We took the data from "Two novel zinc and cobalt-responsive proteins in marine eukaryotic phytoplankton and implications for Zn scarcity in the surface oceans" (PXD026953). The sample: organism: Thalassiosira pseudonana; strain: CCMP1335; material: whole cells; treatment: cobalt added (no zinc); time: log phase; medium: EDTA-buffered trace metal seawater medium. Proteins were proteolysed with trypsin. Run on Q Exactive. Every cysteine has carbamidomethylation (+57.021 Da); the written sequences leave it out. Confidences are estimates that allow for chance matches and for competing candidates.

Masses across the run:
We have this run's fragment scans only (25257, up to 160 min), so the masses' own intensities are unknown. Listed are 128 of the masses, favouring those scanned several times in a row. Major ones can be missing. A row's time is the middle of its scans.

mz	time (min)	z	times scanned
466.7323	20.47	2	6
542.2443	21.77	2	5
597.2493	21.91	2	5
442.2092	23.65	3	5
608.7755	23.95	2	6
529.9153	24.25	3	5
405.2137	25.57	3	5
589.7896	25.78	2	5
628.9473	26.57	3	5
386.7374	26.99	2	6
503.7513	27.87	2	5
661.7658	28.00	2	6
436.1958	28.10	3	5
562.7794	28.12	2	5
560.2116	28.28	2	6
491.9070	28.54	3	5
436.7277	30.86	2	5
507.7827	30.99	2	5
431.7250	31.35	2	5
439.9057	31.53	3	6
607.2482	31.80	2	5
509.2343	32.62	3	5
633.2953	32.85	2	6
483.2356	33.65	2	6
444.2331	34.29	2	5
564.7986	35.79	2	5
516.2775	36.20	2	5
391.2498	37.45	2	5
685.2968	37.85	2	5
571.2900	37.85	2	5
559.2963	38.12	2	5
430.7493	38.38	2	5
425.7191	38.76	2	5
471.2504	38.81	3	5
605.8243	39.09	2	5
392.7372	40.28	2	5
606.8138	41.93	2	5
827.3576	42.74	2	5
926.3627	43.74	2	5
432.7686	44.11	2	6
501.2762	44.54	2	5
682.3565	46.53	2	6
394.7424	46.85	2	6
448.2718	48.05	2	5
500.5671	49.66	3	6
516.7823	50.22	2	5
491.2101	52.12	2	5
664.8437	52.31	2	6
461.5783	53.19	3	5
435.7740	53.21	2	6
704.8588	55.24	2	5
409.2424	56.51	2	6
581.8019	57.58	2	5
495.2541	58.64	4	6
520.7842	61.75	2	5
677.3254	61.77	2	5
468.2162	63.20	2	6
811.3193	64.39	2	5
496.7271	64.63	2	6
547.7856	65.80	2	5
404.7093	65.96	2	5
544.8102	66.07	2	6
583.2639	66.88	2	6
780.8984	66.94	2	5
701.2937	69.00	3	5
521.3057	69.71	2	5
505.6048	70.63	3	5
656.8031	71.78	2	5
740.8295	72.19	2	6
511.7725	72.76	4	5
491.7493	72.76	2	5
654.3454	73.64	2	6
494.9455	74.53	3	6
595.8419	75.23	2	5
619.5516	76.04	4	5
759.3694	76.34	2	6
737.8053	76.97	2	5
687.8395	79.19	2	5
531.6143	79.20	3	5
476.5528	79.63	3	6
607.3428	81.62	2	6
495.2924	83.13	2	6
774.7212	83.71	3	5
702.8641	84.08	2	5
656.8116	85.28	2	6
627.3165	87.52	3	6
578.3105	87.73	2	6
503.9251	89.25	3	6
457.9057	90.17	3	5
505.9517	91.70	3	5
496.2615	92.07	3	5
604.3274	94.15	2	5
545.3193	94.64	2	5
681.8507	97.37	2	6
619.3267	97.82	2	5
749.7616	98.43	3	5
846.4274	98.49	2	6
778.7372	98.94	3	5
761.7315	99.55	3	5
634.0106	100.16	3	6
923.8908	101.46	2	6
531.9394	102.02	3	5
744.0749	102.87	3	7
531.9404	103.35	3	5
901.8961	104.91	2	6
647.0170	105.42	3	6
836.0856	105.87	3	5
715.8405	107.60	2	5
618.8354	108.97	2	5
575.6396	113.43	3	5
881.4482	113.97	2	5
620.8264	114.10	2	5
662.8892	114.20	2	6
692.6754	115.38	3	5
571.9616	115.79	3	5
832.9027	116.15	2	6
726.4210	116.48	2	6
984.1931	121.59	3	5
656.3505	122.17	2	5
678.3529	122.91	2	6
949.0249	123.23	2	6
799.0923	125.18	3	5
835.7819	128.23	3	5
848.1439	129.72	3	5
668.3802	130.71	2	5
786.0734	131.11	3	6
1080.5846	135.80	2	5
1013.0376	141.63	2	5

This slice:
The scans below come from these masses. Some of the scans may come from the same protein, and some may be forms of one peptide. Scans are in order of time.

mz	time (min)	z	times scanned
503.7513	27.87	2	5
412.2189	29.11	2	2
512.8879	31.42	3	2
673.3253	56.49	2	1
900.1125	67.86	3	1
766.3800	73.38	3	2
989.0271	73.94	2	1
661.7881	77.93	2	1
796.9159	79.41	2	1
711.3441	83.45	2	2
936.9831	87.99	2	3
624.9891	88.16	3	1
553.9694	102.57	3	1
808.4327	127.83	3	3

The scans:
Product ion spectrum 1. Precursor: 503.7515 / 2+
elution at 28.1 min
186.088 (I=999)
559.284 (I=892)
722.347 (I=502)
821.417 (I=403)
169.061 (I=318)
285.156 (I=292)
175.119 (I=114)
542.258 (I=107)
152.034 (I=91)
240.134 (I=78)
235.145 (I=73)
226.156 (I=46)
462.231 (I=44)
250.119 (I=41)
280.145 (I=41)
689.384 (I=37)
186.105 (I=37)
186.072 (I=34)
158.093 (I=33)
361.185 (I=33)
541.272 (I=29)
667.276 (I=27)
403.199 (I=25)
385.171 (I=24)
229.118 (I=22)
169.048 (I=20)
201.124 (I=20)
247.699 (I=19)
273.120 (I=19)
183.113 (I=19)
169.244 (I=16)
Annotated peaks: 175.119 -> y1+ | 361.185 -> y3+ | 462.231 -> y4+ | 559.284 -> y5+ | 280.145 -> y5++ | 722.347 -> y6+ | 821.417 -> y7+ | 186.088 -> b2+ | 285.156 -> b3+ | 541.272 -> y5-H2O+ | 542.258 -> y5-NH3+ | 169.061 -> b2-NH3+ | 158.093 -> a2+ | 385.171 -> PTGE internal
Sequence: GQVYPTGER, very high
From: Cytochrome f (petA, A0T0R9, Thalassiosira pseudonana)

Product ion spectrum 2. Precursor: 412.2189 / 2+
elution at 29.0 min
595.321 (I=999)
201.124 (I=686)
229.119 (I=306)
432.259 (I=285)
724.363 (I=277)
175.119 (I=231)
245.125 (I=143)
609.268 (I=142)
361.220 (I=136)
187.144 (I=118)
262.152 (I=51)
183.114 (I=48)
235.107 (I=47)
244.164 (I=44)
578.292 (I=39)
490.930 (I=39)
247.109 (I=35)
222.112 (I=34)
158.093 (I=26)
Annotated peaks: 175.119 -> y1+ | 262.152 -> y2+ | 361.220 -> y3+ | 432.259 -> y4+ | 595.321 -> y5+ | 724.363 -> y6+ | 229.119 -> b2+ | 158.093 -> y1-NH3+ | 245.125 -> y2-NH3+ | 578.292 -> y5-NH3+ | 201.124 -> a2+ | 235.107 -> YA internal
Sequence: VEYAVSR, very high
From: NADH:ubiquinone oxidoreductase-like 20kDa subunit domain-containing protein (THAPSDRAFT_24132, B8C955, Thalassiosira pseudonana)

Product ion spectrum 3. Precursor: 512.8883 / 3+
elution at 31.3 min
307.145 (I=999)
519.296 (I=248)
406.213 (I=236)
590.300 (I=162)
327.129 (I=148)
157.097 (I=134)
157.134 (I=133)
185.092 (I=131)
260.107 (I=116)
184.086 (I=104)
Annotated peaks: 307.145 -> y2+ | 406.213 -> y3+ | 519.296 -> y4+ | 260.107 -> VC internal
Sequence: VM[Oxidation]HECESELVCK, high
From: H/ACA ribonucleoprotein complex subunit (THAPSDRAFT_22276, B8BZE8, Thalassiosira pseudonana)

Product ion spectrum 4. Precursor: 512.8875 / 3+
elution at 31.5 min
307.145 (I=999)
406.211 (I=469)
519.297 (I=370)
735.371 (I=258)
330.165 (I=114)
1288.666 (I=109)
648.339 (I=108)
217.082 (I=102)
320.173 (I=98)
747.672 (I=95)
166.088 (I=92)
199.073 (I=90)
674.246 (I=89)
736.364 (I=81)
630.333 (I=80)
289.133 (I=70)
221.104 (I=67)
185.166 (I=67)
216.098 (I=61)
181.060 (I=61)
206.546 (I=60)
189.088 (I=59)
The same precursor as scan 3 and at about the same time. The peaks in common include that scan's y2+, y3+ and y4+.
Annotated peaks: 307.145 -> y2+ | 406.211 -> y3+ | 519.297 -> y4+ | 648.339 -> y5+ | 735.371 -> y6+ | 289.133 -> y2-H2O+ | 630.333 -> y5-H2O+ | 320.173 -> b3-CH4SO+ | 189.088 -> ES-CO internal | 199.073 -> ES-H2O internal | 217.082 -> ES internal | 330.165 -> SEL internal
Sequence: VM[Oxidation]HECESELVCK, high
From: H/ACA ribonucleoprotein complex subunit (THAPSDRAFT_22276, B8BZE8, Thalassiosira pseudonana)

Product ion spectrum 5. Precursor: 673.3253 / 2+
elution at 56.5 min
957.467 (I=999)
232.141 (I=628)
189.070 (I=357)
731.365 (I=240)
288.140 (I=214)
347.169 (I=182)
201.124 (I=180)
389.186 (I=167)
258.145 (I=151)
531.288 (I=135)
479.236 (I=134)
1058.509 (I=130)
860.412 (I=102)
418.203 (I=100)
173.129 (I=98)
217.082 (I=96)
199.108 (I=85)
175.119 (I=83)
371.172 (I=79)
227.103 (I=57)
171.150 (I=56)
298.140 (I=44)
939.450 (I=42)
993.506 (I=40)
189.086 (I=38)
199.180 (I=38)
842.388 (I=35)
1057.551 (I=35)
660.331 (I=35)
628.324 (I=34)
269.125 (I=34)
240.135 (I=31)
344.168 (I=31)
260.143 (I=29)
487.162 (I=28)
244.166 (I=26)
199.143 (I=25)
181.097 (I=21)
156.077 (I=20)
Annotated peaks: 175.119 -> y1+ | 232.141 -> y2+ | 347.169 -> y3+ | 418.203 -> y4+ | 531.288 -> y5+ | 660.331 -> y6+ | 731.365 -> y7+ | 860.412 -> y8+ | 957.467 -> y9+ | 479.236 -> y9++ | 1058.509 -> y10+ | 189.070 -> b2+ | 288.140 -> b3+ | 389.186 -> b4+ | 842.388 -> y8-H2O+ | 939.450 -> y9-H2O+ | 371.172 -> b4-H2O+ | 260.143 -> a3+ | 173.129 -> VT-CO internal | 181.097 -> TP-H2O internal | 199.108 -> TP internal | 201.124 -> VT internal | 227.103 -> PE internal | 240.135 -> GVT-H2O internal | 258.145 -> GVT internal | 298.140 -> PEA internal
Sequence: MGVTPEAELAN[Deamidated]GR, very high
From: Tp-RedCAP (A0ABF7PQ86, Thalassiosira pseudonana)

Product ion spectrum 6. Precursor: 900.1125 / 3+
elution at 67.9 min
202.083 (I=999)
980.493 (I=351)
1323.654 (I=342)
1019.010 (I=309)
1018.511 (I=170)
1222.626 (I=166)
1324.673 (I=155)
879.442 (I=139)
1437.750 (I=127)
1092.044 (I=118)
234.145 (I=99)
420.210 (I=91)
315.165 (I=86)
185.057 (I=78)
Annotated peaks: 234.145 -> y2+ | 420.210 -> y4+ | 879.442 -> y8+ | 980.493 -> y9+ | 1222.626 -> y11+ | 1323.654 -> y12+ | 1018.511 -> y20++ | 1092.044 -> y21++ | 202.083 -> b2+ | 315.165 -> b3+ | 185.057 -> b2-NH3+ | 1019.010 -> y20++ iso1
Sequence: SNINSFGATQGGQITEITTTEKGESK, high
From: Cytochrome f (petA, A0T0R9, Thalassiosira pseudonana)

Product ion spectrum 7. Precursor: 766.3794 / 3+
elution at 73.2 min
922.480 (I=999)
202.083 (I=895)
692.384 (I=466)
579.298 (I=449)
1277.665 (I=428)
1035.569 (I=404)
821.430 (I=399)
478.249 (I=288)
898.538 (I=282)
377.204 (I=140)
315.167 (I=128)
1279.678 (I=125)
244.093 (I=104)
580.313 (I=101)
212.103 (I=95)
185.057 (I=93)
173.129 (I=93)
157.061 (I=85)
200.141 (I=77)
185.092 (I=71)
Against scan 6, the neutral mass is about 401.20 Da lighter. Recurring here: that scan's b2+ and b3+. Moved by the same mass: that scan's y8+ to 478.249 (y4+ here), y9+ to 579.298 (y5+ here), y11+ to 821.430 (y7+ here).
Annotated peaks: 377.204 -> y3+ | 478.249 -> y4+ | 579.298 -> y5+ | 692.384 -> y6+ | 821.430 -> y7+ | 922.480 -> y8+ | 1035.569 -> y9+ | 1277.665 -> y12+ | 202.083 -> b2+ | 315.167 -> b3+ | 185.057 -> b2-NH3+
Sequence: SNINSFGATQGGQITEITTTEK, high
From: Cytochrome f (petA, A0T0R9, Thalassiosira pseudonana)

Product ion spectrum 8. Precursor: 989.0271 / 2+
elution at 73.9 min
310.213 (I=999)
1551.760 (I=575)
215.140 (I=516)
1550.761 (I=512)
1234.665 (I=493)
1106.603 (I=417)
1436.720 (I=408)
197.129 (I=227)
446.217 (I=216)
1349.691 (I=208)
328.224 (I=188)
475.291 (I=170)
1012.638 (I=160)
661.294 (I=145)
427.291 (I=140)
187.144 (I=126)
Annotated peaks: 475.291 -> y5+ | 1106.603 -> y11+ | 1234.665 -> y13+ | 1349.691 -> y14+ | 1436.720 -> y15+ | 1550.761 -> y16+ | 215.140 -> b2+ | 328.224 -> b3+ | 427.291 -> b4+ | 197.129 -> b2-H2O+ | 310.213 -> b3-H2O+ | 187.144 -> a2+ | 1551.760 -> y16+ iso1
Sequence: ITIVNSDGATTSQTLSAGLK, high
From: Cytochrome f (petA, A0T0R9, Thalassiosira pseudonana)

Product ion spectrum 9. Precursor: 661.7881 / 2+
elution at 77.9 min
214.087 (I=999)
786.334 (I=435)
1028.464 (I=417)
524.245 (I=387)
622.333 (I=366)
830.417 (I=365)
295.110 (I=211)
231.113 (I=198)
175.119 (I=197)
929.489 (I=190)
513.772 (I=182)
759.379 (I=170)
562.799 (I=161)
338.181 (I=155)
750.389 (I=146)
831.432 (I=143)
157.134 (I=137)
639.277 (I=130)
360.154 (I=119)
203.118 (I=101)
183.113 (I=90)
Annotated peaks: 175.119 -> y1+ | 338.181 -> y2+ | 524.245 -> y4+ | 639.277 -> y5+ | 786.334 -> y6+ | 1028.464 -> y8+ | 295.110 -> b2+ | 231.113 -> b2-CH4SO+ | 360.154 -> b3-CH4SO+
Sequence: FM[Oxidation]ELFDGEYR, very high
From: Glycosyltransferase 61 catalytic domain-containing protein (THAPSDRAFT_23116, B8C5U6, Thalassiosira pseudonana)

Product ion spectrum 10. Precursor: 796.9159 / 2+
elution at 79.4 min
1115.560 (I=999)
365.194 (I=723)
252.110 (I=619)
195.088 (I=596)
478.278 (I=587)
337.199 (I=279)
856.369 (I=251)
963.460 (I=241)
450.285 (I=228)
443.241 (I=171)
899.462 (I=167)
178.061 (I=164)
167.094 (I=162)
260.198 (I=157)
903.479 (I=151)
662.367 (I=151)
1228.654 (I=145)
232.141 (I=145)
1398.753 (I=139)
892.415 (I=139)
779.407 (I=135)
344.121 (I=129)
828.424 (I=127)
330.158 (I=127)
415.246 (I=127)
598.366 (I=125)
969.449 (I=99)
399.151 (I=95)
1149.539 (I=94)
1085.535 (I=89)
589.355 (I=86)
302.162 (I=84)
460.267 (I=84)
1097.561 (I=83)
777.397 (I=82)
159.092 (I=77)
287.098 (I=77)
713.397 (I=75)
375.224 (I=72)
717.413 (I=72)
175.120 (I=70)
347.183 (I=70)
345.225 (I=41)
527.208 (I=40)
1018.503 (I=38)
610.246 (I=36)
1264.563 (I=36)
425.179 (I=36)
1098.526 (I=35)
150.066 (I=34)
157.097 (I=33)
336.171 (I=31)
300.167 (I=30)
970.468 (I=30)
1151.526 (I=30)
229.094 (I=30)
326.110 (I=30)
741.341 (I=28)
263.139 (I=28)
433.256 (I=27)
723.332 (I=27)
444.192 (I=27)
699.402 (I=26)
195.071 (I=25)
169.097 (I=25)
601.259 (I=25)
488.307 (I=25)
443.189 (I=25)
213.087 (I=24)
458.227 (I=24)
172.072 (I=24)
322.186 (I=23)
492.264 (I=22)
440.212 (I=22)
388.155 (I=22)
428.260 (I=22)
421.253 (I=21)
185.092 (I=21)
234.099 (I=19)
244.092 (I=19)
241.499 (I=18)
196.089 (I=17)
Annotated peaks: 260.198 -> y2+ | 375.224 -> y3+ | 488.307 -> y4+ | 589.355 -> y5+ | 717.413 -> y6+ | 903.479 -> y8+ | 1018.503 -> y9+ | 1115.560 -> y10+ | 1228.654 -> y11+ | 1398.753 -> y13+ | 195.088 -> b2+ | 252.110 -> b3+ | 365.194 -> b4+ | 478.278 -> b5+ | 699.402 -> y6-H2O+ | 443.241 -> y8-H2O++ | 1097.561 -> y10-H2O+ | 1098.526 -> y10-NH3+ | 662.367 -> y12-H2O++ | 234.099 -> b3-H2O+ | 347.183 -> b4-H2O+ | 460.267 -> b5-H2O+ | 167.094 -> a2+ | 337.199 -> a4+ | 450.285 -> a5+ | 185.092 -> PD-CO internal | 213.087 -> PD internal | 244.092 -> DQ internal | 399.151 -> PDAD internal | 421.253 -> HGLI internal | 458.227 -> DQTL internal | 527.208 -> PDADQ internal
Sequence: GHGLIPDADQTLDLK, very high
From: Tp-RedCAP (A0ABF7PQ86, Thalassiosira pseudonana)

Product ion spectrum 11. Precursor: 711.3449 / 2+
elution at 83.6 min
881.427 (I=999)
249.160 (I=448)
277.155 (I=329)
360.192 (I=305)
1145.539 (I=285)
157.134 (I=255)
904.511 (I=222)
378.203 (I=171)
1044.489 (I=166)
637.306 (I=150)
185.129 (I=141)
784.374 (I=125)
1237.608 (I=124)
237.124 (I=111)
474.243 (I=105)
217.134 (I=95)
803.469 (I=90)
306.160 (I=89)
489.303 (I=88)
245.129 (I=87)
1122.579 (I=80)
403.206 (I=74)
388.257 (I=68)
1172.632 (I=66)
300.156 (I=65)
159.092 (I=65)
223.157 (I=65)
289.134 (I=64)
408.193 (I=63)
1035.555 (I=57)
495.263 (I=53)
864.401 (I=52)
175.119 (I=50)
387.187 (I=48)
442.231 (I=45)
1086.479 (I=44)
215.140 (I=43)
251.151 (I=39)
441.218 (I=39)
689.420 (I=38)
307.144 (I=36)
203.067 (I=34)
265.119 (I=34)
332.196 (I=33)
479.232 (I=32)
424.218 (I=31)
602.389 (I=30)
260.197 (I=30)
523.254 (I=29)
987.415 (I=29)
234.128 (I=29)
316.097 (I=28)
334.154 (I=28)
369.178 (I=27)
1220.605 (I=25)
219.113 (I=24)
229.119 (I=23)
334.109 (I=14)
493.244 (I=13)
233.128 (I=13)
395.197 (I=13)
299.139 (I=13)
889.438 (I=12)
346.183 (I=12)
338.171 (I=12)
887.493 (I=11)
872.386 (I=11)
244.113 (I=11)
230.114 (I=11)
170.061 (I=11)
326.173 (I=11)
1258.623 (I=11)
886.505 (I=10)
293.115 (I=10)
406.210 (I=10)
Annotated peaks: 175.119 -> y1+ | 346.183 -> y3+ | 403.206 -> y4+ | 474.243 -> y5+ | 637.306 -> y6+ | 784.374 -> y7+ | 881.427 -> y8+ | 441.218 -> y8++ | 1044.489 -> y9+ | 1145.539 -> y10+ | 1258.623 -> y11+ | 277.155 -> b2+ | 378.203 -> b3+ | 864.401 -> y8-NH3+ | 360.192 -> b3-H2O+ | 523.254 -> b4-H2O+ | 249.160 -> a2+ | 215.140 -> LT internal | 217.134 -> PF-CO internal | 237.124 -> TY-CO internal | 245.129 -> PF internal | 265.119 -> TY internal | 408.193 -> YPF internal | 479.232 -> PFYA internal
Sequence: YLTYPFYAGGNR, very high
From: Cytochrome f (petA, A0T0R9, Thalassiosira pseudonana)
Likely co-fragmented peptide: ALDAM[Oxidation]TNSITGALK, charge 2, m/z 711.37; its peaks: 185.129 -> b2+ | 260.197 -> y2+ | 300.156 -> b3+ | 388.257 -> y4+ | 489.303 -> y5+ | 602.389 -> y6+ | 689.420 -> y7+ | 803.469 -> y8+ | 904.511 -> y9+ | 1122.579 -> y11+ | 1237.608 -> y12+

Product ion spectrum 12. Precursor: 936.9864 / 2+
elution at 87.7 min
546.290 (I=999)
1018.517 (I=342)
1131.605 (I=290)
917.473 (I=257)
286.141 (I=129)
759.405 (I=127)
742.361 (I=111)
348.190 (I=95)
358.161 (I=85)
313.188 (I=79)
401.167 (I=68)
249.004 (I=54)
Annotated peaks: 348.190 -> y3+ | 546.290 -> y5+ | 759.405 -> y8+ | 917.473 -> y10+ | 1018.517 -> y11+ | 1131.605 -> y12+ | 286.141 -> b3+ | 742.361 -> b7+ | 358.161 -> DEL internal | 401.167 -> GVDE internal
Sequence: LDGVDELLTGTGGVPTSNK, high
From: NADH:ubiquinone oxidoreductase-like 20kDa subunit domain-containing protein (THAPSDRAFT_24132, B8C955, Thalassiosira pseudonana)

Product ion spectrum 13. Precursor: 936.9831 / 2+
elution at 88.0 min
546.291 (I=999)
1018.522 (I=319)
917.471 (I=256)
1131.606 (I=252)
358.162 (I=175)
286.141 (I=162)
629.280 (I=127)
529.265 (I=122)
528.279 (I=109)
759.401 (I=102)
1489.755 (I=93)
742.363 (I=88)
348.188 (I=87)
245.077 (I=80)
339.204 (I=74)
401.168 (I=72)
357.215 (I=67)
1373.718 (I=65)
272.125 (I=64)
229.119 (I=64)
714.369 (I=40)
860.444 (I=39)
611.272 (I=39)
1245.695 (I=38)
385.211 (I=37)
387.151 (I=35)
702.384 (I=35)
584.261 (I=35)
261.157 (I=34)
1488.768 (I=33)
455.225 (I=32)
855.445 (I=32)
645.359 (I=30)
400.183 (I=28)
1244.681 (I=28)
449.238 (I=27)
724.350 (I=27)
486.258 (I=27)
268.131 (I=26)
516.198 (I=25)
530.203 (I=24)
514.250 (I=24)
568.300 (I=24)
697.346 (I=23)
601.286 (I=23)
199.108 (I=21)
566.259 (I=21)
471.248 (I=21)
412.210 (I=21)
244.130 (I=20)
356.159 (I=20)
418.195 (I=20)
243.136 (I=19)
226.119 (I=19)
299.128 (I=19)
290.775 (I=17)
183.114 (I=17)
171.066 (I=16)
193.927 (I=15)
The same precursor as scan 12 and at about the same time. Shared peaks include that scan's b3+, b7+, y3+, y5+, y8+, y10+, y11+ and y12+.
Annotated peaks: 261.157 -> y2+ | 348.188 -> y3+ | 449.238 -> y4+ | 546.291 -> y5+ | 645.359 -> y6+ | 702.384 -> y7+ | 759.401 -> y8+ | 860.444 -> y9+ | 917.471 -> y10+ | 1018.522 -> y11+ | 1131.606 -> y12+ | 1244.681 -> y13+ | 1373.718 -> y14+ | 1488.768 -> y15+ | 229.119 -> b2+ | 286.141 -> b3+ | 385.211 -> b4+ | 629.280 -> b6+ | 742.363 -> b7+ | 855.445 -> b8+ | 244.130 -> y2-NH3+ | 528.279 -> y5-H2O+ | 529.265 -> y5-NH3+ | 268.131 -> b3-H2O+ | 611.272 -> b6-H2O+ | 724.350 -> b7-H2O+ | 357.215 -> a4+ | 601.286 -> a6+ | 714.369 -> a7+ | 199.108 -> PT internal | 243.136 -> EL internal | 245.077 -> DE internal | 272.125 -> DGV internal | 358.162 -> DEL internal | 387.151 -> DGVD internal | 400.183 -> PTSN internal | 401.168 -> GVDE internal | 471.248 -> DELL internal
Sequence: LDGVDELLTGTGGVPTSNK, very high
From: NADH:ubiquinone oxidoreductase-like 20kDa subunit domain-containing protein (THAPSDRAFT_24132, B8C955, Thalassiosira pseudonana)

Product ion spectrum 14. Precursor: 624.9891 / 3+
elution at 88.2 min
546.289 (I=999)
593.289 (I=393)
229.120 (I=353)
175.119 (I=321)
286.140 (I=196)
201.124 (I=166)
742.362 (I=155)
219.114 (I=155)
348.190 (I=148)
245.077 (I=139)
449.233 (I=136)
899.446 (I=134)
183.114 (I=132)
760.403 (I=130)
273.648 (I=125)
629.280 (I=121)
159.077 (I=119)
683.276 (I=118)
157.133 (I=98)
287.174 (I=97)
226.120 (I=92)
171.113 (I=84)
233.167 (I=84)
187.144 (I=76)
Same neutral mass as scan 13, at another charge and at about the same time. Shared peaks include that scan's b2+, b3+, b6+, b7+, y3+, y4+ and y5+.
Annotated peaks: 348.190 -> y3+ | 449.233 -> y4+ | 546.289 -> y5+ | 273.648 -> y5++ | 229.120 -> b2+ | 286.140 -> b3+ | 629.280 -> b6+ | 742.362 -> b7+ | 201.124 -> a2+ | 159.077 -> TG internal | 245.077 -> DE internal
Sequence: LDGVDELLTGTGGVPTSNK, high
From: NADH:ubiquinone oxidoreductase-like 20kDa subunit domain-containing protein (THAPSDRAFT_24132, B8C955, Thalassiosira pseudonana)

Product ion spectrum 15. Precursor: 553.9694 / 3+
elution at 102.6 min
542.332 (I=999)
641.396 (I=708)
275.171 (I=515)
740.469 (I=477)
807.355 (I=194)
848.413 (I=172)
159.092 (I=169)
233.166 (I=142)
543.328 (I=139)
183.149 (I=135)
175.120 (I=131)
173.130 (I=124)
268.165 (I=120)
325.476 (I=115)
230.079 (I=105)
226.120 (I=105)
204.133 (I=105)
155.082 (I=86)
Annotated peaks: 204.133 -> y2+ | 275.171 -> y3+ | 542.332 -> y6+ | 641.396 -> y7+ | 740.469 -> y8+ | 807.355 -> b7+ | 155.082 -> GP internal | 230.079 -> DN internal | 268.165 -> GPI internal
Sequence: STEFDNILVVGPIAGK, high
From: Cytochrome f (petA, A0T0R9, Thalassiosira pseudonana)

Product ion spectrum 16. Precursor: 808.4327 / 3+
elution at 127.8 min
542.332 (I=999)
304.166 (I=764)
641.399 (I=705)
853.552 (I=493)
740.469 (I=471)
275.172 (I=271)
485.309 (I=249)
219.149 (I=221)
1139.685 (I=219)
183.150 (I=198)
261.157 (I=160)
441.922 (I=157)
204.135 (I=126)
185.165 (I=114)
Relative to scan 15, this peptide measures about 763.39 Da heavier. Recurring here: scan 15's y2+, y3+, y6+, y7+ and y8+.
Annotated peaks: 204.135 -> y2+ | 275.172 -> y3+ | 485.309 -> y5+ | 542.332 -> y6+ | 641.399 -> y7+ | 740.469 -> y8+ | 853.552 -> y9+ | 304.166 -> b3+
Sequence: GVFISPYSTEFDNILVVGPIAGK, high
From: Cytochrome f (petA, A0T0R9, Thalassiosira pseudonana)

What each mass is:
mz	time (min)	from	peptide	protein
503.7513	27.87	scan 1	GQVYPTGER	petA
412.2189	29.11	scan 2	VEYAVSR	NADH:ubiquinone oxidoreductase-like 20kDa subunit domain-containing protein (B8C955)
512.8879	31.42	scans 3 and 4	VM[Oxidation]HECESELVCK	H/ACA ribonucleoprotein complex subunit (B8BZE8)
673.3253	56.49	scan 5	MGVTPEAELAN[Deamidated]GR	Tp-RedCAP (A0ABF7PQ86)
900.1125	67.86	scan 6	SNINSFGATQGGQITEITTTEKGESK	petA
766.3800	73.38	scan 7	SNINSFGATQGGQITEITTTEK	petA
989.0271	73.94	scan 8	ITIVNSDGATTSQTLSAGLK	petA
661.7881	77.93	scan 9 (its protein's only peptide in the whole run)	FM[Oxidation]ELFDGEYR	Glycosyltransferase 61 catalytic domain-containing protein (B8C5U6) (rests on one peptide)
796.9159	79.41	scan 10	GHGLIPDADQTLDLK	Tp-RedCAP (A0ABF7PQ86)
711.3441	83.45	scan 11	YLTYPFYAGGNR	petA
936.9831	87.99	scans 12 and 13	LDGVDELLTGTGGVPTSNK	NADH:ubiquinone oxidoreductase-like 20kDa subunit domain-containing protein (B8C955)
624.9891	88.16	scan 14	LDGVDELLTGTGGVPTSNK	NADH:ubiquinone oxidoreductase-like 20kDa subunit domain-containing protein (B8C955)
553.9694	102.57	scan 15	STEFDNILVVGPIAGK	petA
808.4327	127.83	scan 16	GVFISPYSTEFDNILVVGPIAGK	petA

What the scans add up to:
- Scans 1, 6, 7, 8, 11, 15 and 16: 7 peptides of Cytochrome f (petA, A0T0R9, Thalassiosira pseudonana). These scans cover residues 129-151, 173-184 and 187-241 of its 314 residues.
- Scans 2, 12, 13 and 14: 2 peptides of NADH:ubiquinone oxidoreductase-like 20kDa subunit domain-containing protein (THAPSDRAFT_24132, B8C955, Thalassiosira pseudonana). These scans cover residues 44-69 of its 216 residues.
- Scans 5 and 10: 2 peptides of Tp-RedCAP (A0ABF7PQ86, Thalassiosira pseudonana). These scans cover residues 51-65 and 140-152 of its 185 residues.